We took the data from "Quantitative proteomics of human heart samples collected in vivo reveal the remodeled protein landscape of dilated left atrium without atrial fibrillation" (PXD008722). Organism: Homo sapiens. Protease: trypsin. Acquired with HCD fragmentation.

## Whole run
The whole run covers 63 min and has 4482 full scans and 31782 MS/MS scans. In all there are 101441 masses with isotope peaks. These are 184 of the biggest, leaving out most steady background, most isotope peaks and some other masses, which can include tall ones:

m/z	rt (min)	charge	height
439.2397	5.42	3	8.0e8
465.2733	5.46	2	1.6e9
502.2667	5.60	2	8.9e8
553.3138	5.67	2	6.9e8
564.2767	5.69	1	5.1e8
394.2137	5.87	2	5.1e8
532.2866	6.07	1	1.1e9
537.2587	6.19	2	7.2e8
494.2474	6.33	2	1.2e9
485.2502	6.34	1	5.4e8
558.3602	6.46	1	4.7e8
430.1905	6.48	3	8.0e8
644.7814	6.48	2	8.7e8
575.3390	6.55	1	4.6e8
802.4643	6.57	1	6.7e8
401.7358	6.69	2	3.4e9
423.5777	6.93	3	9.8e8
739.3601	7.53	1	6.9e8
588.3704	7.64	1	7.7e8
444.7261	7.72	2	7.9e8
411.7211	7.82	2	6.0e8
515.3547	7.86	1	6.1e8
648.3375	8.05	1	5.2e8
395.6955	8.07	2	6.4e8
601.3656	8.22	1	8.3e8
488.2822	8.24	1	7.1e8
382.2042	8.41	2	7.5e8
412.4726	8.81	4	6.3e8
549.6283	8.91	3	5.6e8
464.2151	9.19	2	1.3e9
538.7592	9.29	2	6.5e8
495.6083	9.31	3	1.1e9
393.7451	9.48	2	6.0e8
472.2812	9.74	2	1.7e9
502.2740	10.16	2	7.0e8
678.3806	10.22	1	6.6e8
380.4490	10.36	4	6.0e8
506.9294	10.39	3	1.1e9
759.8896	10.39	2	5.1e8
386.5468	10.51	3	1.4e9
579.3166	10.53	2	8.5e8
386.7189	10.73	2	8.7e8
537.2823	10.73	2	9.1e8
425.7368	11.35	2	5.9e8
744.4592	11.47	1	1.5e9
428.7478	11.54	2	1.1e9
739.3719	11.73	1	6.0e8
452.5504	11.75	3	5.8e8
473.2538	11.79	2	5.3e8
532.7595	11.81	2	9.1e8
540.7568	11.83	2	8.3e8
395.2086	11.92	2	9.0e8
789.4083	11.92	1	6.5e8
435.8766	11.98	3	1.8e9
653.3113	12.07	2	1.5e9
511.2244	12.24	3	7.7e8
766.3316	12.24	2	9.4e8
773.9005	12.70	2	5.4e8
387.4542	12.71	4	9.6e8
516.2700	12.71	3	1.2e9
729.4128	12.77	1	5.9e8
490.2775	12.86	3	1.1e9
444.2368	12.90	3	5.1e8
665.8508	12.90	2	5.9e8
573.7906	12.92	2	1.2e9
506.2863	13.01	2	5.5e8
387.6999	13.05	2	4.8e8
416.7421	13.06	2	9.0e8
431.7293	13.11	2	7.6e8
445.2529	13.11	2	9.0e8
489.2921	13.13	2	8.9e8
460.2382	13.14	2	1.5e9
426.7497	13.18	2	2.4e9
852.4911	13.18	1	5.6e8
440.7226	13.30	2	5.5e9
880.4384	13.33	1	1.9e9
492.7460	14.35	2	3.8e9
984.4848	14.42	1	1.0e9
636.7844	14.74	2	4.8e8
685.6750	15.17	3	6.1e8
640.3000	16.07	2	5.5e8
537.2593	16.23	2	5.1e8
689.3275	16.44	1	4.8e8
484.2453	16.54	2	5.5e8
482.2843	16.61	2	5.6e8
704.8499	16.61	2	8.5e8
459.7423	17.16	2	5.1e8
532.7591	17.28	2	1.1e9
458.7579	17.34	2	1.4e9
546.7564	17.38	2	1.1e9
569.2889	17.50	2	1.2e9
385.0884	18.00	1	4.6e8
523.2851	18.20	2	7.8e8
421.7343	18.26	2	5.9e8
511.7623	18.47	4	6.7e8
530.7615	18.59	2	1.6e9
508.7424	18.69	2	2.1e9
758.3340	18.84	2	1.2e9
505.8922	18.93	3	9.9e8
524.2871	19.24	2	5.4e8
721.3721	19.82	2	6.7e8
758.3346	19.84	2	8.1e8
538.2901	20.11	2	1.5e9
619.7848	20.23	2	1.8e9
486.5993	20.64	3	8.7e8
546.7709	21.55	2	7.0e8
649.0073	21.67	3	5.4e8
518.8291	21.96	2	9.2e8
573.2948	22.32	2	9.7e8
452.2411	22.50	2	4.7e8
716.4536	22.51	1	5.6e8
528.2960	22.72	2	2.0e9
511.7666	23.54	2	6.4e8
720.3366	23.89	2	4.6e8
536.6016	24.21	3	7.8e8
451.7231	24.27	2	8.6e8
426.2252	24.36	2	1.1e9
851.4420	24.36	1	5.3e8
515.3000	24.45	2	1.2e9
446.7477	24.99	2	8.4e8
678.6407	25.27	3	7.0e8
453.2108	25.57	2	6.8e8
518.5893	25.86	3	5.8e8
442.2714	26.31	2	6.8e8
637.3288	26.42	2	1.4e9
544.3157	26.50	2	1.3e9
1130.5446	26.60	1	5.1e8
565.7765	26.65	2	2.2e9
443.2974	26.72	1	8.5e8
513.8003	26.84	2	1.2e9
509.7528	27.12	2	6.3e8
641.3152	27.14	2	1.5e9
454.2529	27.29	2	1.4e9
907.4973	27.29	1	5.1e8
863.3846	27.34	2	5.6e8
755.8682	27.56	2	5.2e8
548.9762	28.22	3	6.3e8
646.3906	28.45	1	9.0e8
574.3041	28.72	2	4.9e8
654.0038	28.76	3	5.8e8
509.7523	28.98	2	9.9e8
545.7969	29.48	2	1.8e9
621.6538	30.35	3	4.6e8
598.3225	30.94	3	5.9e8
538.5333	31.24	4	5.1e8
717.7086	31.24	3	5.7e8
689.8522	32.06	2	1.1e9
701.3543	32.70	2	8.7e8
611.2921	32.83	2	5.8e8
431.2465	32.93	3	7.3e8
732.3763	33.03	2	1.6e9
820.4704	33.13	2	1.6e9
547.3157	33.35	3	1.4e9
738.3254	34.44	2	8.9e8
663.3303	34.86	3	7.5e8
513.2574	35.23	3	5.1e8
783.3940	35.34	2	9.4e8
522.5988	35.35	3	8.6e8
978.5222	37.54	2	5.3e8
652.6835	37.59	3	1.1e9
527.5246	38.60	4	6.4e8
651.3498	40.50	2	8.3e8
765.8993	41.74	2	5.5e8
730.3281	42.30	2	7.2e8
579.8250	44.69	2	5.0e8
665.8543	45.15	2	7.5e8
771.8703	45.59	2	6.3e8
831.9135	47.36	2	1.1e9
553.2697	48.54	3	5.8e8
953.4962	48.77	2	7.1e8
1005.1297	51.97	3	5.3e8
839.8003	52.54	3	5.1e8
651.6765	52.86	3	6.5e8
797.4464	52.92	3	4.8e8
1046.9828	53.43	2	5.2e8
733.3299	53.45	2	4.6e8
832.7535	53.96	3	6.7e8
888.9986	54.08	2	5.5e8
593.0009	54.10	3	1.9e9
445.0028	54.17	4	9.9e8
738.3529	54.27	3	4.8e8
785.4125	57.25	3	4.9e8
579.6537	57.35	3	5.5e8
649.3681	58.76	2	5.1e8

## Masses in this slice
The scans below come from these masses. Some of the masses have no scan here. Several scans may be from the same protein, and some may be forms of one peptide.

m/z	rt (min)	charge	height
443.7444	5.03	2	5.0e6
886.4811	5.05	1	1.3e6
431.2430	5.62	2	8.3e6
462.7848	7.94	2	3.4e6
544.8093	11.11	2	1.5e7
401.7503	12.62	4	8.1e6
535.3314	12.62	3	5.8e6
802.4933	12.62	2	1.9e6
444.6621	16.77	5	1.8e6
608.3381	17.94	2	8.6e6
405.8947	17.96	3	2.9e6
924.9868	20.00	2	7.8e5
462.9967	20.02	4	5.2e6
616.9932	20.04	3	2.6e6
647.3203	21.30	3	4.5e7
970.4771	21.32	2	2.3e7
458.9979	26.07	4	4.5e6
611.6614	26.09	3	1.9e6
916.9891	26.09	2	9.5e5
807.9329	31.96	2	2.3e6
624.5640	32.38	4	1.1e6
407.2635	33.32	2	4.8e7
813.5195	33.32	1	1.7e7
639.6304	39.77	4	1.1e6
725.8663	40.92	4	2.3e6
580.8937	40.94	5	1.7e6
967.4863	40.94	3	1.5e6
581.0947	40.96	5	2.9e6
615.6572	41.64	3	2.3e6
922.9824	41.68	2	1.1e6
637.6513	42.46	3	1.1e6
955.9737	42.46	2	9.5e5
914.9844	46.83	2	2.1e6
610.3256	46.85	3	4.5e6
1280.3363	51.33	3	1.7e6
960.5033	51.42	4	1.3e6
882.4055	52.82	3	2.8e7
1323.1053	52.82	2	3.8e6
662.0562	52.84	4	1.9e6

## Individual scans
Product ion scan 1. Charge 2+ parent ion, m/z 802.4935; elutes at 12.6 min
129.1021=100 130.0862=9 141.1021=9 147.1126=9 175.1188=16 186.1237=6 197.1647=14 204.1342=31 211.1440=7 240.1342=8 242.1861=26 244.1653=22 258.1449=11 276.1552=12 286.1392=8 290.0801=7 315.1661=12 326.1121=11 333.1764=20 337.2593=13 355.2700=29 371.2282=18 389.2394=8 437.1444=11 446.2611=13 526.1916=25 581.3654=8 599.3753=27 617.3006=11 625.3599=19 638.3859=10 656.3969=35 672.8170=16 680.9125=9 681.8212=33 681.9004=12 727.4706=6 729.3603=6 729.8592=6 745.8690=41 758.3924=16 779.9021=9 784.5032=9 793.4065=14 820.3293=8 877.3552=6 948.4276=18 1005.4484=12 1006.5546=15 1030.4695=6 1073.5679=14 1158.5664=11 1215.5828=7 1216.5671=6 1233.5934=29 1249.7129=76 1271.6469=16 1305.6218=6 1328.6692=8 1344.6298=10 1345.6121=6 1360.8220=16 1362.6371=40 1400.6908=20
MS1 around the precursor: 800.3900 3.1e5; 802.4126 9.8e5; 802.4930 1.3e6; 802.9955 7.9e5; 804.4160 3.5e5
Explained peaks: 147.1126 = y1 +K, 244.1653 = y2 +P, 638.3859 = y6, 1249.7129 = y11, 625.3599 = y11++, 681.9004 = y12++ +I, 242.1861 = b2 +KL, 355.2700 = b3 +I, 581.3654 = b5 +PE, 1360.8220 = b12, 680.9125 = b12++, 129.1021 = y1-H2O, 130.0862 = y1-NH3, 337.2593 = b3-H2O
Best hit: KLIPEEKKPTPVPK (confidence 90%)
Source protein: Titin (TTN, Q8WZ42)

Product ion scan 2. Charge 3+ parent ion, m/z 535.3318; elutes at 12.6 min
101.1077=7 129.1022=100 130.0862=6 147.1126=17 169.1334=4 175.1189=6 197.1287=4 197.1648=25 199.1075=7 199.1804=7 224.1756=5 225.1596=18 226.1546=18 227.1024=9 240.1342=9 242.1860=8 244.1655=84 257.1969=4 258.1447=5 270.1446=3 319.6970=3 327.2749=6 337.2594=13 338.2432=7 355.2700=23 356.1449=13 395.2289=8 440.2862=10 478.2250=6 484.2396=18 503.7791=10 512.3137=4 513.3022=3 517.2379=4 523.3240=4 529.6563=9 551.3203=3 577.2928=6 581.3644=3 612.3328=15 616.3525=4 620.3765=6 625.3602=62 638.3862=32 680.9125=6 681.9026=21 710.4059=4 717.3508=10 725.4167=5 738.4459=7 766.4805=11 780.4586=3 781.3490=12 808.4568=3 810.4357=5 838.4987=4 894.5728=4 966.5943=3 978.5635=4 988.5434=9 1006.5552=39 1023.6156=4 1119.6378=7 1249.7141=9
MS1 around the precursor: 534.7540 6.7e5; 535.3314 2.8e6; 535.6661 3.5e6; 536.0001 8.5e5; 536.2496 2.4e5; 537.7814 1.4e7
Same neutral mass as scan 1, in a different charge state and at about the same time. Shared peaks include scan 1's b5, b12++, y1, y2, y6, y11, y11++ and y12++.
Explained peaks: 147.1126 = y1 +K, 244.1655 = y2 +P, 440.2862 = y4 +PV, 638.3862 = y6 +PT, 319.6970 = y6++, 766.4805 = y7 +K, 894.5728 = y8 +K, 1023.6156 = y9 +E, 512.3137 = y9++, 1249.7141 = y11 +PE, 625.3602 = y11++, 681.9026 = y12++ +I, 738.4459 = y13++ +L, 242.1860 = b2 +KL, 355.2700 = b3 +I, 581.3644 = b5 +PE, 710.4059 = b6 +E, 838.4987 = b7 +K, 966.5943 = b8 +K, 680.9125 = b12++, 129.1022 = y1-H2O, 130.0862 = y1-NH3, 226.1546 = y2-H2O, 523.3240 = y5-H2O, 620.3765 = y6-H2O, 616.3525 = y11-H2O++, 224.1756 = b2-H2O, 225.1596 = b2-NH3, 337.2594 = b3-H2O, 338.2432 = b3-NH3, 169.1334 = b3-H2O++, 101.1077 = a1, 327.2749 = a3, 529.6563 = p-NH3+++, 197.1287 = PV internal, 199.1075 = PT internal, 227.1024 = PE internal, 240.1342 = EK-H2O internal, 257.1969 = KK internal, 258.1447 = EK internal, 356.1449 = PEE internal, 395.2289 = PTPV internal, 484.2396 = PEEK internal, 612.3328 = PEEKK internal
Best hit: KLIPEEKKPTPVPK (confidence 99%)
Source protein: Titin (TTN, Q8WZ42)

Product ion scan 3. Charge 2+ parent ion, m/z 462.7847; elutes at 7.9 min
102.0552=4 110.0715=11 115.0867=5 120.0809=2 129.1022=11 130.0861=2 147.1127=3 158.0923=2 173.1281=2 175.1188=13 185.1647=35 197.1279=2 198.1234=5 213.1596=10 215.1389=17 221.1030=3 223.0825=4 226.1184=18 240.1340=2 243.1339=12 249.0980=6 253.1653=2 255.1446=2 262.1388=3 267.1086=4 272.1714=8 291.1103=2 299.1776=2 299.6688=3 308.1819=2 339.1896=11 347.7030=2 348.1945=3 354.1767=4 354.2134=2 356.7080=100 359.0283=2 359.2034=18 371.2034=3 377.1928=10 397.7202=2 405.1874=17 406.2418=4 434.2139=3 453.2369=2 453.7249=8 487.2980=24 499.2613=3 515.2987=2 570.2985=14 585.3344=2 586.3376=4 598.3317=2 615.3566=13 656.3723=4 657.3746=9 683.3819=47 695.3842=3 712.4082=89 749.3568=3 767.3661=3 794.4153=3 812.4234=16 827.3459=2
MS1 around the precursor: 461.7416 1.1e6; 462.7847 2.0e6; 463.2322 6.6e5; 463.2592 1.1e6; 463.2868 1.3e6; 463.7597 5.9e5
Explained peaks: 175.1188 = y1 +R, 359.2034 = y3 +PS, 487.2980 = y4 +K, 615.3566 = y5 +Q, 308.1819 = y5++, 712.4082 = y6 +P, 356.7080 = y6++, 406.2418 = y7++ +V, 213.1596 = b2 +IV, 158.0923 = y1-NH3, 598.3317 = y5-NH3, 299.1776 = y5-H2O++, 299.6688 = y5-NH3++, 695.3842 = y6-NH3, 347.7030 = y6-H2O++, 348.1945 = y6-NH3++, 185.1647 = a2, 197.1279 = VP internal, 198.1234 = PQ-CO internal, 226.1184 = PQ internal, 354.2134 = PQK internal
Best hit: IVPQKPSR (confidence 95%)
Source protein: Titin (TTN, Q8WZ42)

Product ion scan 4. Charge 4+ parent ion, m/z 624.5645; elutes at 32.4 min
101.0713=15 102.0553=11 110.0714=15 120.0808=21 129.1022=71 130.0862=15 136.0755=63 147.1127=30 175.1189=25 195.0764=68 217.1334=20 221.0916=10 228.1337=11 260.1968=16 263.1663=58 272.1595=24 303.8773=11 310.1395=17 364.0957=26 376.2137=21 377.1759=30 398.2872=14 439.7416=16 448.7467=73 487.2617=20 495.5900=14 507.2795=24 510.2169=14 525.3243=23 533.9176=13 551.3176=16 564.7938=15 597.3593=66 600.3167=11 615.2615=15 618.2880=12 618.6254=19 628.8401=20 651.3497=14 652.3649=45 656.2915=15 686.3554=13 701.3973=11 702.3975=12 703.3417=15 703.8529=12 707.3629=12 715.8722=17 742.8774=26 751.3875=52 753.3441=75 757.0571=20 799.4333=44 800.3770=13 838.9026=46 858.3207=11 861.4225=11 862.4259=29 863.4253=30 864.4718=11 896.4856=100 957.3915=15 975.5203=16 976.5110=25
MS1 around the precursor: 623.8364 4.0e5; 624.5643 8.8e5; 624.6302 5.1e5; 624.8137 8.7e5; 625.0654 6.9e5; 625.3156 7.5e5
Explained peaks: 147.1127 = y1 +K, 260.1968 = y2 +L, 551.3176 = y4 +YQ, 652.3649 = y5 +T, 799.4333 = y6 +F, 896.4856 = y7 +P, 448.7467 = y7++, 398.2872 = b3 +KLR, 800.3770 = b15++, 533.9176 = b15+++, 129.1022 = y1-H2O, 130.0862 = y1-NH3, 439.7416 = y7-H2O++, 864.4718 = b9-H3PO4, 651.3497 = b13-H3PO4++, 715.8722 = b14-H3PO4++, 751.3875 = b15-H3PO4++, 310.1395 = PPD internal, 510.2169 = PPDEA internal, 101.0713 = Q immonium, 102.0553 = E immonium, 120.0808 = F immonium, 136.0755 = Y immonium
Best hit: KLRPGS[Phospho]GGEKPPDEAPFTYQLK (confidence 90%)
Source protein: Titin (TTN, Q8WZ42)

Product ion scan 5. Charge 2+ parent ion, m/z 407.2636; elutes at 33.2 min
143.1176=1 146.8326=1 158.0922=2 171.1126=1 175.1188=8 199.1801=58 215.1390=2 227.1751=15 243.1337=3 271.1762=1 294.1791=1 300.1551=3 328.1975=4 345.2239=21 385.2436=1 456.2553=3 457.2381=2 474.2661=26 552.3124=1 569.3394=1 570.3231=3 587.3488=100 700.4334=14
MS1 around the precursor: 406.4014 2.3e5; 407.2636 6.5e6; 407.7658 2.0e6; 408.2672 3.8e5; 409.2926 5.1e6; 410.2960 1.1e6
Explained peaks: 175.1188 = y1 +R, 345.2239 = y3 +GI, 474.2661 = y4 +E, 587.3488 = y5 +I, 294.1791 = y5++, 700.4334 = y6 +I, 227.1751 = b2 +LI, 158.0922 = y1-NH3, 271.1762 = y2-NH3, 328.1975 = y3-NH3, 456.2553 = y4-H2O, 457.2381 = y4-NH3, 569.3394 = y5-H2O, 570.3231 = y5-NH3, 199.1801 = a2, 143.1176 = GI-CO internal, 171.1126 = GI internal, 215.1390 = IE-CO internal, 243.1337 = IE internal, 300.1551 = IEG internal
Best hit: LIIEGIR (confidence 98%)
Source protein: Titin (TTN, Q8WZ42) (or a close relative)

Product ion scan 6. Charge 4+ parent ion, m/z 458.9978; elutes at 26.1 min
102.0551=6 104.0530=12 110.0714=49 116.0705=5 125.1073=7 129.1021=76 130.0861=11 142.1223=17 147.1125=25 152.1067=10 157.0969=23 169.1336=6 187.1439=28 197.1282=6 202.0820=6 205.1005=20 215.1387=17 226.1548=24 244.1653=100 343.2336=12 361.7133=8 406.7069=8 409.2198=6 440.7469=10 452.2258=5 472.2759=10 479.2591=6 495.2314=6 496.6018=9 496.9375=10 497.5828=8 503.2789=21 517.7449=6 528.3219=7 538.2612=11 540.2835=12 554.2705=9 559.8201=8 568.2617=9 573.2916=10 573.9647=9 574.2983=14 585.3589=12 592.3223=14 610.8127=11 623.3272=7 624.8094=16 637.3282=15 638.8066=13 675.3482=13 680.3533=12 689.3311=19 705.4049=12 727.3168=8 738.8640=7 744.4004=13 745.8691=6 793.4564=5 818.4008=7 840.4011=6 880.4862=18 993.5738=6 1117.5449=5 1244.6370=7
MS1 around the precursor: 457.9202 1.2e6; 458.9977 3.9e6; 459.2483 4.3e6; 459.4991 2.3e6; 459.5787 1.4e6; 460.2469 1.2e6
Explained peaks: 147.1125 = y1 +K, 244.1653 = y2 +P, 343.2336 = y3 +V, 472.2759 = y4 +E, 585.3589 = y5 +L, 361.7133 = y6++ +H, 793.4564 = y7 +A, 880.4862 = y8 +S, 440.7469 = y8++, 993.5738 = y9 +I, 623.3272 = y11++ +DH, 680.3533 = y12++ +N, 744.4004 = y13++ +K, 496.6018 = y13+++, 540.2835 = y14+++ +M, 573.9647 = y15+++ +T, 215.1387 = b2 +LT, 840.4011 = b7, 624.8094 = b11++, 745.8691 = b13++ +LE, 497.5828 = b13+++, 129.1021 = y1-H2O, 130.0861 = y1-NH3, 226.1548 = y2-H2O, 197.1282 = b2-H2O, 187.1439 = a2, 409.2198 = HISA internal, 479.2591 = HLEV internal, 495.2314 = KNDH internal, 102.0551 = E immonium, 104.0530 = M immonium, 110.0714 = H immonium, 496.9375 = y13+++ M+1, 574.2983 = y15+++ M+1
Best hit: LTMKNDHISAHLEVPK (confidence 99%)
Source protein: Titin (TTN, Q8WZ42)

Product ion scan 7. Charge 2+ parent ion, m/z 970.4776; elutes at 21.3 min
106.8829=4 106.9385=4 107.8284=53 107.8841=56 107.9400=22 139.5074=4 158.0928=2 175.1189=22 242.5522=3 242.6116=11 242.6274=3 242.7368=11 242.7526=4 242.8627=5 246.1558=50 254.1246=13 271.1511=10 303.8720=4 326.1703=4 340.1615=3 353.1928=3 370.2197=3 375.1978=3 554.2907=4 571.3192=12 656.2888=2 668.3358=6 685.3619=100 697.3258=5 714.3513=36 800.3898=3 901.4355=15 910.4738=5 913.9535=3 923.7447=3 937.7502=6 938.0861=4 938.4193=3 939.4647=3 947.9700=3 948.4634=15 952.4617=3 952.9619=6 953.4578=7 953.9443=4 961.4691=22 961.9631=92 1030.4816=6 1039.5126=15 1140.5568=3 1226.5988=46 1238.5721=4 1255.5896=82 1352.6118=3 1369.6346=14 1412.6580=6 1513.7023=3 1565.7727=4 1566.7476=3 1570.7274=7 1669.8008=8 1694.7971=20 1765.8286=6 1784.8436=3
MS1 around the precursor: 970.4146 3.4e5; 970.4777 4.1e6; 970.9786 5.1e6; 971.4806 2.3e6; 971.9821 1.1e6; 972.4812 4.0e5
Explained peaks: 175.1189 = y1 +R, 246.1558 = y2 +A, 375.1978 = y3 +E, 571.3192 = y5 +PV, 685.3619 = y6 +N, 800.3898 = y7 +D, 901.4355 = y8 +T, 1030.4816 = y9 +E, 1226.5988 = y11 +PV, 1412.6580 = y13 +GE, 1513.7023 = y14 +T, 1570.7274 = y15 +G, 1669.8008 = y16 +V, 271.1511 = b2 +NR, 370.2197 = b3 +V, 714.3513 = b7, 910.4738 = b9 +PV, 1039.5126 = b10 +E, 1140.5568 = b11 +T, 1255.5896 = b12 +D, 1369.6346 = b13 +N, 1694.7971 = b16 +PVE, 1765.8286 = b17 +A, 158.0928 = y1-NH3, 554.2907 = y5-NH3, 668.3358 = y6-NH3, 254.1246 = b2-NH3, 353.1928 = b3-NH3, 697.3258 = b7-NH3, 1238.5721 = b12-NH3, 1352.6118 = b13-NH3, 961.4691 = p-H2O++, 961.9631 = p-NH3++, 326.1703 = EPV internal, 656.2888 = PVETDN internal
Best hit: NRVGTGEPVETDNPVEAR (confidence 99%)
Source protein: Titin (TTN, Q8WZ42)

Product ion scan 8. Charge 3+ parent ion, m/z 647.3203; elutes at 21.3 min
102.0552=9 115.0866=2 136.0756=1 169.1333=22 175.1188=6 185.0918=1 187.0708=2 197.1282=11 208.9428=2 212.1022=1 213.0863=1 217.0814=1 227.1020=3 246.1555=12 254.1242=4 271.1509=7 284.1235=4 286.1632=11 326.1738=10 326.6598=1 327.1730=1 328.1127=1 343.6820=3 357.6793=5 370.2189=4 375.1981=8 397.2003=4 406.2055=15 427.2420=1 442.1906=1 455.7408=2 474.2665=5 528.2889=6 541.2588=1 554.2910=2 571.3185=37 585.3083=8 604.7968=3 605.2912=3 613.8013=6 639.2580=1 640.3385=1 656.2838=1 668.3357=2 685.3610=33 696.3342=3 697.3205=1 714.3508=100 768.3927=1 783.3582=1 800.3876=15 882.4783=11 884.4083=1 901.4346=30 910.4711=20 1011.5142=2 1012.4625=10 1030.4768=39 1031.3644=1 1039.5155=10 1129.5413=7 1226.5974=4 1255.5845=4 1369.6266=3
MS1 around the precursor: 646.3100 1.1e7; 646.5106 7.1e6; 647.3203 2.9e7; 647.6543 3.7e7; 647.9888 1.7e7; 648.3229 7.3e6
The same neutral mass as scan 7, at another charge and at about the same time. Recurring here: that scan's y2, y3, y5, y6, y7, y8, y9 and y11.
Explained peaks: 175.1188 = y1 +R, 246.1555 = y2 +A, 375.1981 = y3 +E, 474.2665 = y4 +V, 571.3185 = y5 +P, 286.1632 = y5++, 685.3610 = y6 +N, 800.3876 = y7 +D, 901.4346 = y8 +T, 1030.4768 = y9 +E, 1129.5413 = y10 +V, 1226.5974 = y11 +P, 613.8013 = y11++, 271.1509 = b2 +NR, 370.2189 = b3 +V, 427.2420 = b4 +G, 528.2889 = b5 +T, 585.3083 = b6 +G, 714.3508 = b7 +E, 357.6793 = b7++, 406.2055 = b8++ +P, 910.4711 = b9 +V, 455.7408 = b9++, 1039.5155 = b10 +E, 1255.5845 = b12 +TD, 1369.6266 = b13 +N, 554.2910 = y5-NH3, 668.3357 = y6-NH3, 783.3582 = y7-NH3, 884.4083 = y8-NH3, 1012.4625 = y9-H2O, 604.7968 = y11-H2O++, 605.2912 = y11-NH3++, 254.1242 = b2-NH3, 696.3342 = b7-H2O, 697.3205 = b7-NH3, 397.2003 = b8-H2O++, 882.4783 = a9, 1011.5142 = a10, 169.1333 = PV-CO internal, 187.0708 = GE internal, 197.1282 = PV internal, 212.1022 = NP internal, 217.0814 = TD internal, 227.1020 = EP internal, 284.1235 = GEP internal, 656.2838 = PVETDN internal, 102.0552 = E immonium
Best hit: NRVGTGEPVETDNPVEAR (confidence 99%)
Source protein: Titin (TTN, Q8WZ42)

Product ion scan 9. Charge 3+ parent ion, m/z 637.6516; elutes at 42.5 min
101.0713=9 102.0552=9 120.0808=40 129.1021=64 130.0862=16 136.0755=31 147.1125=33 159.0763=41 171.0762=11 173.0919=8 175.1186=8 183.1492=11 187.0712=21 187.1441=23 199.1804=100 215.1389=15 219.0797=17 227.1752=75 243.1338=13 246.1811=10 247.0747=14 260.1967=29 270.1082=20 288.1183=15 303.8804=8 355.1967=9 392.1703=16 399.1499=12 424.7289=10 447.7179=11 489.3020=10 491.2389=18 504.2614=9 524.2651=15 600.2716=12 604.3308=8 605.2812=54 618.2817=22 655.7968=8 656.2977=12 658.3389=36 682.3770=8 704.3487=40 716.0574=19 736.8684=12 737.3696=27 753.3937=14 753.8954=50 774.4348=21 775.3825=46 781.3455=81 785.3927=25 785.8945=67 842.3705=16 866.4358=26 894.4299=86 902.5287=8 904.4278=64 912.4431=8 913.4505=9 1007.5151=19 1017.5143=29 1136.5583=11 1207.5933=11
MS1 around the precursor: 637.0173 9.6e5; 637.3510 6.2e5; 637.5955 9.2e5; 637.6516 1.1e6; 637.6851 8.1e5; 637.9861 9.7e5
Explained peaks: 175.1186 = y1 +R, 392.1703 = y3 +C[Carbamidomethyl]G, 491.2389 = y4 +V, 605.2812 = y5 +N, 704.3487 = y6 +V, 775.3825 = y7 +A, 904.4278 = y8 +E, 1017.5143 = y9 +I, 618.2817 = b6, 781.3455 = b7 +Y, 894.4299 = b8 +I, 447.7179 = b8++, 1007.5151 = b9 +I, 504.2614 = b9++, 1136.5583 = b10 +E, 1207.5933 = b11 +A, 600.2716 = b6-H2O, 866.4358 = a8, 102.0552 = E immonium, 136.0755 = Y immonium
Best hit: RSDTGTYIIEAVNVC[Carbamidomethyl]GR (confidence 99%)
Source protein: Titin (TTN, Q8WZ42)

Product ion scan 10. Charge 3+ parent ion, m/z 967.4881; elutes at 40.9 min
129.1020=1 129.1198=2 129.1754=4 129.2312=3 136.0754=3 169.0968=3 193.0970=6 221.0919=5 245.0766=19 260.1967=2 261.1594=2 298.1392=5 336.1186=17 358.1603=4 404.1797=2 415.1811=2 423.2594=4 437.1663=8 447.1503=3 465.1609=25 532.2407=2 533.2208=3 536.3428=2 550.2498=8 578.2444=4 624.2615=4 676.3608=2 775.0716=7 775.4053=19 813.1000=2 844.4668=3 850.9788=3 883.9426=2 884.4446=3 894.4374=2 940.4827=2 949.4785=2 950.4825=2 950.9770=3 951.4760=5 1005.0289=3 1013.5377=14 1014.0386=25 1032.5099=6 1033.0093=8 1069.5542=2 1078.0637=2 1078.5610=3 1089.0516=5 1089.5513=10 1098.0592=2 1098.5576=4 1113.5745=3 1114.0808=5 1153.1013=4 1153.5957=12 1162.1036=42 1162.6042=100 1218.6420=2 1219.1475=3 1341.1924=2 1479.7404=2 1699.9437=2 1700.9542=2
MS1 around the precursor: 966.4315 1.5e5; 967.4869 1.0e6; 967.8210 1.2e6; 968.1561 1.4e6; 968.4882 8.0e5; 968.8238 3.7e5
Explained peaks: 260.1967 = y2 +LK, 423.2594 = y3 +Y, 536.3428 = y4 +L, 844.4668 = y7 +GNH, 1699.9437 = y14, 1013.5377 = y17++ +PND, 1078.0637 = y18++ +E, 1113.5745 = y19++ +A, 1162.1036 = y20++ +P, 1218.6420 = y21++ +I, 221.0919 = b2 +GY, 336.1186 = b3 +D, 465.1609 = b4 +E, 578.2444 = b5 +I, 129.1020 = y1-H2O, 1098.5576 = y9-NH3, 1005.0289 = y17-NH3++, 1069.5542 = y18-NH3++, 1153.1013 = y20-H2O++, 1153.5957 = y20-NH3++, 447.1503 = b4-H2O, 193.0970 = a2, 437.1663 = a4, 550.2498 = a5, 298.1392 = PAE internal, 358.1603 = DEI internal, 624.2615 = PAEPND internal, 136.0754 = Y immonium, 1014.0386 = y17++ M+1, 1078.5610 = y18++ M+1, 1114.0808 = y19++ M+1, 1162.6042 = y20++ M+1, 1219.1475 = y21++ M+1, 1700.9542 = y14 M+1
Best hit: GYDEIPAEPNDKTEILRDGNHLYLK (confidence 99%)
Source protein: Titin (TTN, Q8WZ42)

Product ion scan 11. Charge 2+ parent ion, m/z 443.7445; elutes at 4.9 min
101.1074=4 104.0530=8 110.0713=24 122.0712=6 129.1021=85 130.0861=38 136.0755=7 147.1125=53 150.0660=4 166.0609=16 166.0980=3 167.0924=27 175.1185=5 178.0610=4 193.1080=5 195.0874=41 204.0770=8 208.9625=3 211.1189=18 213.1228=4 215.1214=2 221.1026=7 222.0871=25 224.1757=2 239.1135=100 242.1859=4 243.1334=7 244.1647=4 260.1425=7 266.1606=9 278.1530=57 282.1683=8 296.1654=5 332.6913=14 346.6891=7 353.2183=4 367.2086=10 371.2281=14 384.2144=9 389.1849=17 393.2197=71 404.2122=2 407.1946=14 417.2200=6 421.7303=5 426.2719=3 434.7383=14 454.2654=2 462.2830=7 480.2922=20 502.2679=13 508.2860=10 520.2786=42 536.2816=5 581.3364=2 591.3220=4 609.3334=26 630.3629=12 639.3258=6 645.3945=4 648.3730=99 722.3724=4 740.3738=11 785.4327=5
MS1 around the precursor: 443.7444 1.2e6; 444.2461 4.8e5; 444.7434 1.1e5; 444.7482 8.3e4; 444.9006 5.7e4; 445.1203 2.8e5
Explained peaks: 147.1125 = y1 +K, 278.1530 = y2 +M, 407.1946 = y3 +E, 520.2786 = y4 +L, 648.3730 = y5 +K, 785.4327 = y6 +H, 393.2197 = y6++, 239.1135 = b2 +TH, 367.2086 = b3 +K, 480.2922 = b4 +L, 609.3334 = b5 +E, 740.3738 = b6 +M, 129.1021 = y1-H2O, 130.0861 = y1-NH3, 260.1425 = y2-H2O, 389.1849 = y3-H2O, 502.2679 = y4-H2O, 630.3629 = y5-H2O, 384.2144 = y6-H2O++, 221.1026 = b2-H2O, 462.2830 = b4-H2O, 591.3220 = b5-H2O, 296.1654 = b5-H2O++, 211.1189 = a2, 581.3364 = a5, 434.7383 = p-H2O++, 242.1859 = KL internal, 243.1334 = LE internal, 266.1606 = HK internal, 353.2183 = KLE-H2O internal, 371.2281 = KLE internal, 508.2860 = HKLE internal, 101.1074 = K immonium, 104.0530 = M immonium, 110.0713 = H immonium
Best hit: THKLEMK (confidence 99%)
Source protein: Titin (TTN, Q8WZ42)

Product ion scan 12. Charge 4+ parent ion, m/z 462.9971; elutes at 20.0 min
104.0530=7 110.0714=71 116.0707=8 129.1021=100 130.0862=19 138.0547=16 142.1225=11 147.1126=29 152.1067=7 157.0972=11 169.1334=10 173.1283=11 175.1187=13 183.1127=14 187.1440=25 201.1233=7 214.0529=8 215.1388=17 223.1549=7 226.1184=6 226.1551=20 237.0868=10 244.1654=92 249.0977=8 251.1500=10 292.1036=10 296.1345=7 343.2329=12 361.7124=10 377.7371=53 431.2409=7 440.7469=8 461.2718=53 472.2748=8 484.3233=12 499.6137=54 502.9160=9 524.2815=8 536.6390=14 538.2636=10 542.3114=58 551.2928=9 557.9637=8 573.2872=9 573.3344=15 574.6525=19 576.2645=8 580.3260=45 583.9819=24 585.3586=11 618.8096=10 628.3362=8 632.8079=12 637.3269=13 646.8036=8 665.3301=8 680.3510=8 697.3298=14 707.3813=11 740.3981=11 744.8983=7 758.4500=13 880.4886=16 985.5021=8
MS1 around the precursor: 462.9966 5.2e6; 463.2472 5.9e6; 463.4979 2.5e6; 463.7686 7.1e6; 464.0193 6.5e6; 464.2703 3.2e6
Relative to scan 6, this peptide measures about 16.00 Da heavier. The peaks in common include that scan's y2, y3, y4, y5, y6++, y8, y8++ and y12++. Shifted by that mass, divided by the ion's charge: scan 6's b11++ to 632.8079, b13+++ to 502.9160.
Explained peaks: 147.1126 = y1 +K, 244.1654 = y2 +P, 343.2329 = y3 +V, 472.2748 = y4 +E, 585.3586 = y5 +L, 361.7124 = y6++ +H, 880.4886 = y8 +SA, 440.7469 = y8++, 680.3510 = y12++, 215.1388 = b2 +LT, 632.8079 = b11++, 502.9160 = b13+++ +LE, 129.1021 = y1-H2O, 130.0862 = y1-NH3, 226.1551 = y2-H2O, 187.1440 = a2, 296.1345 = SAH internal, 104.0530 = M immonium, 110.0714 = H immonium
Best hit: LTM[Oxidation]KNDHISAHLEVPK (confidence 99%)
Source protein: Titin (TTN, Q8WZ42)

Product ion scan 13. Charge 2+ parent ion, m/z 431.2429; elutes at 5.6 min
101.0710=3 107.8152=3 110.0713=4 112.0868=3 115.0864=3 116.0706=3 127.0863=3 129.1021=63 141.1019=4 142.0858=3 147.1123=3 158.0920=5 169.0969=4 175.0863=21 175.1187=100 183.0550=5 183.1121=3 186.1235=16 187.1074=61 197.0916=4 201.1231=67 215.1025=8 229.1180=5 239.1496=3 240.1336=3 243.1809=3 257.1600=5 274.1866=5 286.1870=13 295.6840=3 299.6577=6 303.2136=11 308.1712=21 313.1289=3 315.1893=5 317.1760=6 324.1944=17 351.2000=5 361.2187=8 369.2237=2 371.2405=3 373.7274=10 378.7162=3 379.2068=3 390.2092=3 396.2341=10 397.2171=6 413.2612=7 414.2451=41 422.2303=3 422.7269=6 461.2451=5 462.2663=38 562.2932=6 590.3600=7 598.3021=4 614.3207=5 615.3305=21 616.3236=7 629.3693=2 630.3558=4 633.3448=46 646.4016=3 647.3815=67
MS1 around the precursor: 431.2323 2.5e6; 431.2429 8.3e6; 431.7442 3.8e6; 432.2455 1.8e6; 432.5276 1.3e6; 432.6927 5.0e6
Explained peaks: 175.1187 = y1 +R, 274.1866 = y2 +V, 361.2187 = y3 +S, 462.2663 = y4 +T, 590.3600 = y5 +K, 295.6840 = y5++, 647.3815 = y6 +G, 324.1944 = y6++, 373.7274 = y7++ +V, 215.1025 = b2 +DV, 158.0920 = y1-NH3, 257.1600 = y2-NH3, 629.3693 = y6-H2O, 630.3558 = y6-NH3, 315.1893 = y6-H2O++, 197.0916 = b2-H2O, 187.1074 = a2, 422.7269 = p-NH3++, 186.1235 = GK internal, 112.0868 = R-NH3 immonium
Best hit: DVGKTSVR (confidence 99%)
Source protein: Titin (TTN, Q8WZ42)

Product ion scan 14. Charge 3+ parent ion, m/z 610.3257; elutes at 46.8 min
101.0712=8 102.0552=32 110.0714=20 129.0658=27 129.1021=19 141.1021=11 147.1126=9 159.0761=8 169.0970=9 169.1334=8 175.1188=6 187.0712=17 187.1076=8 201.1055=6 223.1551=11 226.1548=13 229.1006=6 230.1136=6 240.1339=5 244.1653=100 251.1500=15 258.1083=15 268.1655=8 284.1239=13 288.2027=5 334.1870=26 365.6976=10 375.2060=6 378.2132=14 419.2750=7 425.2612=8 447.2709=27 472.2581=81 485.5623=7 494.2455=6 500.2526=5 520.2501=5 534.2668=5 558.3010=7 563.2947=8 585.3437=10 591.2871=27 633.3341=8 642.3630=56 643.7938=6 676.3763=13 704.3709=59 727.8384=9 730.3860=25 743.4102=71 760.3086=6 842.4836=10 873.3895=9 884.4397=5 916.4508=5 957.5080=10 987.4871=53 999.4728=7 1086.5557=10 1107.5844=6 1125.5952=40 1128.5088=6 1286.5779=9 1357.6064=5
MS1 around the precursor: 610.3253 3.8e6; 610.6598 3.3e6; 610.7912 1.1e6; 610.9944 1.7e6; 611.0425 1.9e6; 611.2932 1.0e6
Explained peaks: 147.1126 = y1 +K, 244.1653 = y2 +P, 375.2060 = y3 +M, 472.2581 = y4 +P, 585.3437 = y5 +L, 642.3630 = y6 +G, 743.4102 = y7 +T, 842.4836 = y8 +V, 957.5080 = y9 +D, 1125.5952 = y11 +PA, 129.0658 = b2 +AG, 258.1083 = b3 +E, 591.2871 = b6 +PVH, 704.3709 = b7 +I, 987.4871 = b10 +PAD, 494.2455 = b10++, 1086.5557 = b11 +V, 129.1021 = y1-H2O, 226.1548 = y2-H2O, 1107.5844 = y11-H2O, 101.0712 = a2, 230.1136 = a3, 563.2947 = a6, 676.3763 = a7, 141.1021 = PA-CO internal, 159.0761 = TG internal, 169.0970 = PA internal, 187.0712 = GE internal, 201.1055 = PM-CO internal, 223.1551 = HI-CO internal, 229.1006 = PM internal, 251.1500 = HI internal, 268.1655 = GLP internal, 284.1239 = GEP internal, 334.1870 = PVH internal, 447.2709 = PVHI internal, 102.0552 = E immonium, 110.0714 = H immonium
Best hit: AGEPVHIPADVTGLPMPK (confidence 99%)
Source protein: Titin (TTN, Q8WZ42)

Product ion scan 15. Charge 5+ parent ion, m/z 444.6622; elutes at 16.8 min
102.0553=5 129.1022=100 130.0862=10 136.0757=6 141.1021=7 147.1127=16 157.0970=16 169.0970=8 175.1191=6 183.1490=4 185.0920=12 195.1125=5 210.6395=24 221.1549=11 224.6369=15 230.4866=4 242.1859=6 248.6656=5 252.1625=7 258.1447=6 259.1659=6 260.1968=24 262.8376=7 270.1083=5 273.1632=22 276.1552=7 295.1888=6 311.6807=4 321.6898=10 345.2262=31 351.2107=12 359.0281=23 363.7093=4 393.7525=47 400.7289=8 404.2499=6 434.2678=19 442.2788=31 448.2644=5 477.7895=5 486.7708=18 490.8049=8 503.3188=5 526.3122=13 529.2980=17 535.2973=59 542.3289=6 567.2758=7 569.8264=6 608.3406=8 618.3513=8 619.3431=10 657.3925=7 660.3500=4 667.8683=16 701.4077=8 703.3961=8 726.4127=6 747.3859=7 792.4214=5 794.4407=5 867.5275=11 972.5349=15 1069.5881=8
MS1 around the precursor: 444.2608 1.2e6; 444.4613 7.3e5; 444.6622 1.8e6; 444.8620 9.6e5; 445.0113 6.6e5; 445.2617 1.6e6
Explained peaks: 147.1127 = y1 +K, 276.1552 = y2 +E, 404.2499 = y3 +K, 503.3188 = y4 +V, 252.1625 = y4++, 618.3513 = y5 +D, 747.3859 = y6 +E, 972.5349 = y8 +PK, 486.7708 = y8++, 1069.5881 = y9 +P, 535.2973 = y9++, 619.3431 = y11++ +PA, 667.8683 = y12++ +P, 242.1859 = b2 +LK, 345.2262 = b6++, 230.4866 = b6+++, 393.7525 = b7++ +P, 262.8376 = b7+++, 442.2788 = b8++ +P, 295.1888 = b8+++, 490.8049 = b9++ +P, 129.1022 = y1-H2O, 130.0862 = y1-NH3, 258.1447 = y2-H2O, 141.1021 = PA-CO internal, 169.0970 = PA internal, 195.1125 = PP internal, 351.2107 = PRP internal, 448.2644 = PRPP internal, 567.2758 = PPKED internal, 102.0553 = E immonium
Best hit: LKPRPPPPPPAPPKEDVKEK via the M+2 peak (confidence 99%)
Source protein: Titin (TTN, Q8WZ42)

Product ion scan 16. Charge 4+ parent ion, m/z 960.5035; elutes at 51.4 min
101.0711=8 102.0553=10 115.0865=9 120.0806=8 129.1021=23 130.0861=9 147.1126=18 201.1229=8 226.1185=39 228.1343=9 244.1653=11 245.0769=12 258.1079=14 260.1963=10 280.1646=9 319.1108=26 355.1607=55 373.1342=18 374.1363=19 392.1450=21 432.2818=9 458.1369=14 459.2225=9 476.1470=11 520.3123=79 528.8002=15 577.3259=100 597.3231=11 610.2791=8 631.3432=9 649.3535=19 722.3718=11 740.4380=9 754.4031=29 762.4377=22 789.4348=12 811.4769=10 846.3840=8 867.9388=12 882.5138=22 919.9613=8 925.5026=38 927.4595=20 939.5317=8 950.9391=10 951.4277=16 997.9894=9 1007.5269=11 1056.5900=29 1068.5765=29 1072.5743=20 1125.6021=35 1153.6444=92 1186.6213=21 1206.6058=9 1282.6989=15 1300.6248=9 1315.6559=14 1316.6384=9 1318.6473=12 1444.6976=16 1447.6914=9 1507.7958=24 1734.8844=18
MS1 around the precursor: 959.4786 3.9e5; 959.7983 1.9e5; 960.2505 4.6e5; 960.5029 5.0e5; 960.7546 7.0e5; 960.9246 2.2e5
Explained peaks: 147.1126 = y1 +K, 432.2818 = y4 +VSV, 789.4348 = y7 +ELD, 1056.5900 = y10 +PAV, 528.8002 = y10++, 1153.6444 = y11 +P, 577.3259 = y11++, 1507.7958 = y14 +PQE, 754.4031 = y14++, 740.4380 = b7, 811.4769 = b8 +A, 882.5138 = b9 +A, 939.5317 = b10 +G, 1068.5765 = b11 +E, 1125.6021 = b12 +G, 1734.8844 = b18, 867.9388 = b18++, 129.1021 = y1-H2O, 130.0861 = y1-NH3, 1007.5269 = b21-H2O++, 201.1229 = VT internal, 226.1185 = QP internal, 258.1079 = QE internal, 355.1607 = EPQ internal, 597.3231 = PVTVAE internal, 610.2791 = PPGETQ internal, 101.0711 = Q immonium, 102.0553 = E immonium
Best hit: LRVSAVNAAGEGPPGETQPVTVAEPQEPPAVELDVSVK via the M+1 peak (confidence 90%)
Source protein: Titin (TTN, Q8WZ42)

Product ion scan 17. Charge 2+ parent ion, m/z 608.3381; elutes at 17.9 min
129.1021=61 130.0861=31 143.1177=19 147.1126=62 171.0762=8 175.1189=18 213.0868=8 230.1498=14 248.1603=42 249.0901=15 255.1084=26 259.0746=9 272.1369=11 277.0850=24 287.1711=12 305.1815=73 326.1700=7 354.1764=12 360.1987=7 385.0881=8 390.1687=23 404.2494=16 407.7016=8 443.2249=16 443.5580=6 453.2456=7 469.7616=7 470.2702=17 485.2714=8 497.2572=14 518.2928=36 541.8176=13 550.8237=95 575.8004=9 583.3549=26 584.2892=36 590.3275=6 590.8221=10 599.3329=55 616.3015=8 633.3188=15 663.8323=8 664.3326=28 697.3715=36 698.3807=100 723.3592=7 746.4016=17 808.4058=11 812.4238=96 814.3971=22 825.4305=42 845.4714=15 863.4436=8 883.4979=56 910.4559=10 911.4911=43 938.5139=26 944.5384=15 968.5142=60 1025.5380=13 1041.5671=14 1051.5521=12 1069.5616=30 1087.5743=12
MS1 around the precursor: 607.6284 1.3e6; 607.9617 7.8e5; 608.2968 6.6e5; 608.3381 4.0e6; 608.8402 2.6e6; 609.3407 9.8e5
Explained peaks: 147.1126 = y1 +K, 248.1603 = y2 +T, 305.1815 = y3 +G, 404.2494 = y4 +V, 518.2928 = y5 +N, 633.3188 = y6 +D, 746.4016 = y7 +I, 845.4714 = y8 +V, 944.5384 = y9 +V, 550.8237 = y10++ +R, 272.1369 = b2 +DR, 470.2702 = b4 +VV, 583.3549 = b5 +I, 698.3807 = b6 +D, 812.4238 = b7 +N, 911.4911 = b8 +V, 968.5142 = b9 +G, 1069.5616 = b10 +T, 129.1021 = y1-H2O, 130.0861 = y1-NH3, 230.1498 = y2-H2O, 287.1711 = y3-H2O, 541.8176 = y10-H2O++, 255.1084 = b2-NH3, 354.1764 = b3-NH3, 453.2456 = b4-NH3, 1051.5521 = b10-H2O, 883.4979 = a8, 1041.5671 = a10, 599.3329 = p-H2O++
Best hit: DRVVIDNVGTK (confidence 99%)
Source protein: Titin (TTN, Q8WZ42)

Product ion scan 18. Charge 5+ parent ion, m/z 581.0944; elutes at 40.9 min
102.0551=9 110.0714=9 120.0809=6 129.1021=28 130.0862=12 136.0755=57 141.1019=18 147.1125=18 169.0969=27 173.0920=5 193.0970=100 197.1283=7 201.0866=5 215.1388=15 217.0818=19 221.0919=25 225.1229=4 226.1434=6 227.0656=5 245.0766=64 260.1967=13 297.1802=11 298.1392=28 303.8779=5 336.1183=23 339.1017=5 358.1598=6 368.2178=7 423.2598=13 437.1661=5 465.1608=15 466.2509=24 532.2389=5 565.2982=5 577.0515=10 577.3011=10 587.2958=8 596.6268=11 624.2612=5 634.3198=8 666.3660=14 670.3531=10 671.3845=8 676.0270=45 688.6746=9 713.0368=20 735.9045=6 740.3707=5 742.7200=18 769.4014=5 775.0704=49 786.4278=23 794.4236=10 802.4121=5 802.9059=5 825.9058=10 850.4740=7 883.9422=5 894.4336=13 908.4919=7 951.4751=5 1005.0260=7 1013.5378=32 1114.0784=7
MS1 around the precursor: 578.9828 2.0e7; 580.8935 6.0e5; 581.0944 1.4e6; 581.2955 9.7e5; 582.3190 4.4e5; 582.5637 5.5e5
Explained peaks: 147.1125 = y1 +K, 260.1967 = y2 +L, 423.2598 = y3 +Y, 671.3845 = y11++, 735.9045 = y12++ +E, 786.4278 = y13++ +T, 850.4740 = y14++ +K, 1013.5378 = y17++ +PND, 676.0270 = y17+++, 742.7200 = y19+++ +AE, 775.0704 = y20+++ +P, 221.0919 = b2 +GY, 336.1183 = b3 +D, 465.1608 = b4 +E, 129.1021 = y1-H2O, 130.0862 = y1-NH3, 1005.0260 = y17-NH3++, 193.0970 = a2, 437.1661 = a4, 141.1019 = PA-CO internal, 169.0969 = PA internal, 173.0920 = AE-CO internal, 201.0866 = AE internal, 217.0818 = DE-CO internal, 227.0656 = DE-H2O internal, 245.0766 = DE internal, 298.1392 = PAE internal, 358.1598 = DEI internal, 624.2612 = PAEPND internal, 102.0551 = E immonium, 110.0714 = H immonium, 136.0755 = Y immonium
Best hit: GYDEIPAEPNDKTEILRDGNHLYLK via the M+1 peak (confidence 99%)
Source protein: Titin (TTN, Q8WZ42)

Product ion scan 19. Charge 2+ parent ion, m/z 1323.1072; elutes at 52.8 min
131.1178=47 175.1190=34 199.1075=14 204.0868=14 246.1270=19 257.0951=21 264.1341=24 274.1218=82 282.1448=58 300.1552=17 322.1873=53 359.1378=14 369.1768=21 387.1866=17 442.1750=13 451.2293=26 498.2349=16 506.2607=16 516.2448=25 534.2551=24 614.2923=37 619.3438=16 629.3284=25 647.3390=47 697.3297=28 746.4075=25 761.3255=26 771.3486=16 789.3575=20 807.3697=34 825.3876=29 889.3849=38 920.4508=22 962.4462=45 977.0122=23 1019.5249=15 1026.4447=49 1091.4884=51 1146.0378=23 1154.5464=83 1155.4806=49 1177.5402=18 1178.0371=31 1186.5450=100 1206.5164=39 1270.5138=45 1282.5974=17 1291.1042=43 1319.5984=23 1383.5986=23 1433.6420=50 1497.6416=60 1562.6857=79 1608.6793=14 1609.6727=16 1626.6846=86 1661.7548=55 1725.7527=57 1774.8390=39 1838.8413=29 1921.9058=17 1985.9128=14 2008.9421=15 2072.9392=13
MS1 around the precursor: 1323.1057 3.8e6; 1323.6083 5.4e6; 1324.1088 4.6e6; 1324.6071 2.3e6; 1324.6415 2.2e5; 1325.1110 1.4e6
Explained peaks: 175.1190 = y1 +R, 322.1873 = y2 +F, 451.2293 = y3 +E, 614.2923 = y4 +Y, 761.3255 = y5 +M[Oxidation], 889.3849 = y6 +Q, 1026.4447 = y7 +H, 1155.4806 = y8 +E, 1270.5138 = y9 +D, 1383.5986 = y10 +L, 1497.6416 = y11 +N, 1626.6846 = y12 +E, 1725.7527 = y13 +V, 1838.8413 = y14 +L, 1985.9128 = y15 +F, 2072.9392 = y16 +S, 1186.5450 = y19++ +PTT, 274.1218 = b2 +LC[Carbamidomethyl], 807.3697 = b7, 920.4508 = b8 +L, 1019.5249 = b9 +V, 697.3297 = y5-CH4SO, 825.3876 = y6-CH4SO, 962.4462 = y7-CH4SO, 1091.4884 = y8-CH4SO, 1206.5164 = y9-CH4SO, 1319.5984 = y10-CH4SO, 1433.6420 = y11-CH4SO, 1562.6857 = y12-CH4SO, 1608.6793 = y12-H2O, 1661.7548 = y13-CH4SO, 1774.8390 = y14-CH4SO, 1921.9058 = y15-CH4SO, 2008.9421 = y16-CH4SO, 1154.5464 = y19-CH4SO++, 1177.5402 = y19-H2O++, 1178.0371 = y19-NH3++, 789.3575 = b7-H2O, 246.1270 = a2, 1291.1042 = p-CH4SO++, 199.1075 = PT internal, 282.1448 = PTT-H2O internal, 300.1552 = PTT internal, 359.1378 = C[Carbamidomethyl]PT internal, 387.1866 = PTTS internal, 534.2551 = PTTSF internal, 647.3390 = PTTSFL internal, 1609.6727 = y12-H2O M+1
Best hit: LC[Carbamidomethyl]PTTSFLVENLDEHQM[Oxidation]YEFR (confidence 99%)
Source protein: Titin (TTN, Q8WZ42)

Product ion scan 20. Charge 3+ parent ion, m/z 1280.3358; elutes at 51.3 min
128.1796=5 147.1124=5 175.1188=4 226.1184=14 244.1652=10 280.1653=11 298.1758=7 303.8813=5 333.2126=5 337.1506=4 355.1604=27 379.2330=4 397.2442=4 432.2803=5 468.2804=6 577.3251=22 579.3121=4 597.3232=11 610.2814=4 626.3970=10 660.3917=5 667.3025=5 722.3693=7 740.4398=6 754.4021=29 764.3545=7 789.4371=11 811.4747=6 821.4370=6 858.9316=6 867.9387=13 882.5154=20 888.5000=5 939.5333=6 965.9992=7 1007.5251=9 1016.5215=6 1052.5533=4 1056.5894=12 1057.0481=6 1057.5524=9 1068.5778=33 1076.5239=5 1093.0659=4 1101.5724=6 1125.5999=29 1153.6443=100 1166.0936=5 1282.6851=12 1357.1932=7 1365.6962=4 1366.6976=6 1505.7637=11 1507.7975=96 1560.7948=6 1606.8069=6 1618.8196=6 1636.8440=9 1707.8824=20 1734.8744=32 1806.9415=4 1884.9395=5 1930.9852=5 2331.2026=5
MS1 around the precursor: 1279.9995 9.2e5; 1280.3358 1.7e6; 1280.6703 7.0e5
Explained peaks: 147.1124 = y1 +K, 333.2126 = y3 +SV, 432.2803 = y4 +V, 660.3917 = y6 +LD, 789.4371 = y7 +E, 888.5000 = y8 +V, 1056.5894 = y10 +PA, 1153.6443 = y11 +P, 577.3251 = y11++, 1282.6851 = y12 +E, 1507.7975 = y14 +PQ, 754.4021 = y14++, 1636.8440 = y15 +E, 1707.8824 = y16 +A, 1806.9415 = y17 +V, 1052.5533 = y20++ +PVT, 1357.1932 = y26++, 626.3970 = b6, 740.4398 = b7 +N, 811.4747 = b8 +A, 882.5154 = b9 +A, 939.5333 = b10 +G, 1068.5778 = b11 +E, 1125.5999 = b12 +G, 1505.7637 = b16, 1606.8069 = b17 +T, 1734.8744 = b18 +Q, 867.9387 = b18++, 1930.9852 = b20 +PV, 965.9992 = b20++, 1016.5215 = b21++ +T, 1101.5724 = b23++ +VA, 2331.2026 = b24 +E, 1166.0936 = b24++, 1618.8196 = y15-H2O, 858.9316 = b18-H2O++, 1007.5251 = b21-H2O++, 1057.0481 = b22-H2O++, 1057.5524 = b22-NH3++, 1093.0659 = b23-NH3++, 226.1184 = QP internal, 280.1653 = PVT-H2O internal, 298.1758 = PVT internal, 337.1506 = EPQ-H2O internal, 355.1604 = EPQ internal, 397.2442 = PVTV internal, 468.2804 = PVTVA internal, 597.3232 = PVTVAE internal, 610.2814 = PPGETQ internal
Best hit: LRVSAVNAAGEGPPGETQPVTVAEPQEPPAVELDVSVK via the M+1 peak (confidence 99%)
Source protein: Titin (TTN, Q8WZ42)

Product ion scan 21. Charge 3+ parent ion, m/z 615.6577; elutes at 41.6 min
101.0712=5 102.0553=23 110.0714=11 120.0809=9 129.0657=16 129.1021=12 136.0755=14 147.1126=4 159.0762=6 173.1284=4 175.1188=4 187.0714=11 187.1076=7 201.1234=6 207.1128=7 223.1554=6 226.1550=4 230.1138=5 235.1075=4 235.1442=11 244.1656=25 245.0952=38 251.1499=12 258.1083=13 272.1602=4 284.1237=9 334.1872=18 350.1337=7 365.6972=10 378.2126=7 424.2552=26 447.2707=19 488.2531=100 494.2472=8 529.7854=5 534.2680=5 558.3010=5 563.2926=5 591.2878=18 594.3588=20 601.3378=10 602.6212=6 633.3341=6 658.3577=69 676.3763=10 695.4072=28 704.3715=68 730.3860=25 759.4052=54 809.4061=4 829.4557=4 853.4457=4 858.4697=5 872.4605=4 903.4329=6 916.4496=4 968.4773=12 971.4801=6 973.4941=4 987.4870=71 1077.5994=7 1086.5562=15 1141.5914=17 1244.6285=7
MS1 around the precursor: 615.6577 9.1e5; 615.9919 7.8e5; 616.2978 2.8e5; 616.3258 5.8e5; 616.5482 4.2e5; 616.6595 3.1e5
Relative to scan 14, the neutral mass is about 16.00 Da heavier. The peaks in common include that scan's b3, b6, b7, b10, b10++, b11, y1 and y2. Moved by the same mass: scan 14's y4 to 488.2531, y5 to 601.3378, y6 to 658.3577, y7 to 759.4052, y8 to 858.4697.
Explained peaks: 147.1126 = y1 +K, 244.1656 = y2 +P, 488.2531 = y4 +PM[Oxidation], 601.3378 = y5 +L, 658.3577 = y6 +G, 759.4052 = y7 +T, 858.4697 = y8 +V, 973.4941 = y9 +D, 1141.5914 = y11 +PA, 129.0657 = b2 +AG, 258.1083 = b3 +E, 591.2878 = b6 +PVH, 704.3715 = b7 +I, 872.4605 = b9 +PA, 987.4870 = b10 +D, 494.2472 = b10++, 1086.5562 = b11 +V, 1244.6285 = b13 +TG, 129.1021 = y1-H2O, 226.1550 = y2-H2O, 424.2552 = y4-CH4SO, 594.3588 = y6-CH4SO, 695.4072 = y7-CH4SO, 1077.5994 = y11-CH4SO, 101.0712 = a2, 230.1138 = a3, 563.2926 = a6, 676.3763 = a7, 159.0762 = TG internal, 173.1284 = VT-CO internal, 187.0714 = GE internal, 201.1234 = VT internal, 223.1554 = HI-CO internal, 245.0952 = PM[Oxidation] internal, 251.1499 = HI internal, 272.1602 = TGL internal, 284.1237 = GEP internal, 334.1872 = PVH internal, 447.2707 = PVHI internal, 102.0553 = E immonium, 110.0714 = H immonium
Best hit: AGEPVHIPADVTGLPM[Oxidation]PK (confidence 99%)
Source protein: Titin (TTN, Q8WZ42)

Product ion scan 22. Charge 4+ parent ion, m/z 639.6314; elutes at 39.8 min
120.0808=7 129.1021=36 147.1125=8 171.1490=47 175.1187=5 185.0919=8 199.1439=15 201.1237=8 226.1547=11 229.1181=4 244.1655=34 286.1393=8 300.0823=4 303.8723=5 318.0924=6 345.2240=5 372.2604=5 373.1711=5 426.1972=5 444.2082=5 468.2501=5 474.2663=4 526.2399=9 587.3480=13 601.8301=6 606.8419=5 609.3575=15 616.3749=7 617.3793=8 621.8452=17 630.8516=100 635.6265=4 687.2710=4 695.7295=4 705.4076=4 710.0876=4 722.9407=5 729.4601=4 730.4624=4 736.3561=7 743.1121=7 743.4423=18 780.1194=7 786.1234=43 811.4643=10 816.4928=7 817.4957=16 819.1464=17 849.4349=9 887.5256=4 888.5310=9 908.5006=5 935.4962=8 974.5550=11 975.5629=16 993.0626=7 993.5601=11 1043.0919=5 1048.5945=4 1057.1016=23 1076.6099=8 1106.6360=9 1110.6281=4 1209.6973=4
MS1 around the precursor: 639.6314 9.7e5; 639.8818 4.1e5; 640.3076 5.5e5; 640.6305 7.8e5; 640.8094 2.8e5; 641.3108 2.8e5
Explained peaks: 147.1125 = y1 +K, 244.1655 = y2 +P, 372.2604 = y3 +K, 609.3575 = y10++, 722.9407 = y12++ +VK, 710.0876 = y17+++, 743.1121 = y18+++ +V, 786.1234 = y19+++ +E, 819.1464 = y20+++ +V, 199.1439 = b2 +VV, 811.4643 = b7, 1110.6281 = b9 +WL, 1209.6973 = b10 +V, 129.1021 = y1-H2O, 226.1547 = y2-H2O, 171.1490 = a2, 743.4423 = y18+++ M+1
Best hit: VVEVIRDWLVKPIRDQHVKPK via the M+1 peak (confidence 99%)
Source protein: Titin (TTN, Q8WZ42)

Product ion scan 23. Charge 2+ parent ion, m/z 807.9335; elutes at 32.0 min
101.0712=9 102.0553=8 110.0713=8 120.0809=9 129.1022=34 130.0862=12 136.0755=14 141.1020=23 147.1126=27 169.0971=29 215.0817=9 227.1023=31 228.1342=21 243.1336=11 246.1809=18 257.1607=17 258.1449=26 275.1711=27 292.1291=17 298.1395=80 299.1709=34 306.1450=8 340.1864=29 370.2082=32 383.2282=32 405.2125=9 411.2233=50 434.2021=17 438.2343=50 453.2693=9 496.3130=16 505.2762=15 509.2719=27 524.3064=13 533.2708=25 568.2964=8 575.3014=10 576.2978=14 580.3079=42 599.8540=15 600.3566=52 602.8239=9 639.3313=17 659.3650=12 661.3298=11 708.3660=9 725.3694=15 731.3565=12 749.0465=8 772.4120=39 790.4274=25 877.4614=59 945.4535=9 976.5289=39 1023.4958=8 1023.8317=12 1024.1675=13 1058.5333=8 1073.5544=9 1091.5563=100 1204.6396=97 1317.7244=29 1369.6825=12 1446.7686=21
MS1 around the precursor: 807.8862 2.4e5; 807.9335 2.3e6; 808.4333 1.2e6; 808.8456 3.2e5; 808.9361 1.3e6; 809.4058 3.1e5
Explained peaks: 147.1126 = y1 +K, 246.1809 = y2 +V, 575.3014 = y5 +AEE, 790.4274 = y7 +SK, 877.4614 = y8 +S, 976.5289 = y9 +V, 1091.5563 = y10 +D, 1204.6396 = y11 +I, 602.8239 = y11++, 1317.7244 = y12 +I, 659.3650 = y12++, 1446.7686 = y13 +E, 772.4120 = y14++ +P, 169.0971 = b2 +AP, 298.1395 = b3 +E, 411.2233 = b4 +I, 524.3064 = b5 +I, 639.3313 = b6 +D, 1369.6825 = b13, 129.1022 = y1-H2O, 130.0862 = y1-NH3, 1073.5544 = y10-H2O, 141.1020 = a2, 383.2282 = a4, 496.3130 = a5, 227.1023 = PE internal, 243.1336 = EI internal, 340.1864 = PEI internal, 453.2693 = PEII internal, 568.2964 = PEIID internal, 102.0553 = E immonium
Best hit: APEIIDVSSKAEEVK (confidence 99%)
Source protein: Titin (TTN, Q8WZ42)

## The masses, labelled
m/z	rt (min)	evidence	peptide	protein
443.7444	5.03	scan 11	THKLEMK	TTN
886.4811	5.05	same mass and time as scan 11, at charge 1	THKLEMK	TTN
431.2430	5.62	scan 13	DVGKTSVR	TTN
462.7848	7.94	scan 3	IVPQKPSR	TTN
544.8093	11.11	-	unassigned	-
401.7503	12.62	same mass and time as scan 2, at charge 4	KLIPEEKKPTPVPK	TTN
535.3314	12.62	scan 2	KLIPEEKKPTPVPK	TTN
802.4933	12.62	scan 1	KLIPEEKKPTPVPK	TTN
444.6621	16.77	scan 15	LKPRPPPPPPAPPKEDVKEK via the M+2 peak	TTN
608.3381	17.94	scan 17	DRVVIDNVGTK	TTN
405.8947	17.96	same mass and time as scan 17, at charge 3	DRVVIDNVGTK	TTN
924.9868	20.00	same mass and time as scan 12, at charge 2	LTM[Oxidation]KNDHISAHLEVPK	TTN
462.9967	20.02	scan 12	LTM[Oxidation]KNDHISAHLEVPK	TTN
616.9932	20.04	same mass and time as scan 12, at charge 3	LTM[Oxidation]KNDHISAHLEVPK	TTN
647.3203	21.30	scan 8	NRVGTGEPVETDNPVEAR	TTN
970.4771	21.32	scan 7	NRVGTGEPVETDNPVEAR	TTN
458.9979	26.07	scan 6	LTMKNDHISAHLEVPK	TTN
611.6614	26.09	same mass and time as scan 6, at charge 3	LTMKNDHISAHLEVPK	TTN
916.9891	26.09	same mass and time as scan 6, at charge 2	LTMKNDHISAHLEVPK	TTN
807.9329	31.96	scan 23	APEIIDVSSKAEEVK	TTN
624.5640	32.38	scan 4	KLRPGS[Phospho]GGEKPPDEAPFTYQLK	TTN
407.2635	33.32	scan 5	LIIEGIR	TTN (or a close relative)
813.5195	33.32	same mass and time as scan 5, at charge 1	LIIEGIR	TTN (or a close relative)
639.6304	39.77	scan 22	VVEVIRDWLVKPIRDQHVKPK via the M+1 peak	TTN
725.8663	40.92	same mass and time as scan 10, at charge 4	GYDEIPAEPNDKTEILRDGNHLYLK	TTN
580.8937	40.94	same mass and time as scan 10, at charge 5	GYDEIPAEPNDKTEILRDGNHLYLK	TTN
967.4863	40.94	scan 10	GYDEIPAEPNDKTEILRDGNHLYLK	TTN
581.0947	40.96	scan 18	GYDEIPAEPNDKTEILRDGNHLYLK via the M+1 peak	TTN
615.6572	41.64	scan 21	AGEPVHIPADVTGLPM[Oxidation]PK	TTN
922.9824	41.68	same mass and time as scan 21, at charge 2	AGEPVHIPADVTGLPM[Oxidation]PK	TTN
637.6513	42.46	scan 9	RSDTGTYIIEAVNVC[Carbamidomethyl]GR	TTN
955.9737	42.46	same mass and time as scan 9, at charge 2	RSDTGTYIIEAVNVC[Carbamidomethyl]GR	TTN
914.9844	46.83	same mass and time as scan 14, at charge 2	AGEPVHIPADVTGLPMPK	TTN
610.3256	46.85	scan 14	AGEPVHIPADVTGLPMPK	TTN
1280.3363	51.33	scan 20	LRVSAVNAAGEGPPGETQPVTVAEPQEPPAVELDVSVK via the M+1 peak	TTN
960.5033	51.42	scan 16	LRVSAVNAAGEGPPGETQPVTVAEPQEPPAVELDVSVK via the M+1 peak	TTN
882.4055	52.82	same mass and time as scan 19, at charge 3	LC[Carbamidomethyl]PTTSFLVENLDEHQM[Oxidation]YEFR	TTN
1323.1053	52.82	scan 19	LC[Carbamidomethyl]PTTSFLVENLDEHQM[Oxidation]YEFR	TTN
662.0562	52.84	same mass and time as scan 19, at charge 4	LC[Carbamidomethyl]PTTSFLVENLDEHQM[Oxidation]YEFR	TTN

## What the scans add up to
- Scans 1, 2, 3, 4, 5, 6, 7, 8, 9, 10, 11, 12, 13, 14, 15, 16, 17, 18, 19, 20, 21, 22 and 23: 17 peptides of Titin (TTN, Q8WZ42). These scans cover residues 9951-9965, 10140-10147, 10993-11006, 11804-11823, 12017-12038, 12227-12247, 12268-12292, 12554-12560, 12849-12855, 14095-14112, 14682-14698, 14921-14928, 15360-15375, 16001-16038, 16075-16085, 16275-16295 and 16339-16356 of its 34350 residues. 1 of the peptides could also come from a close relative.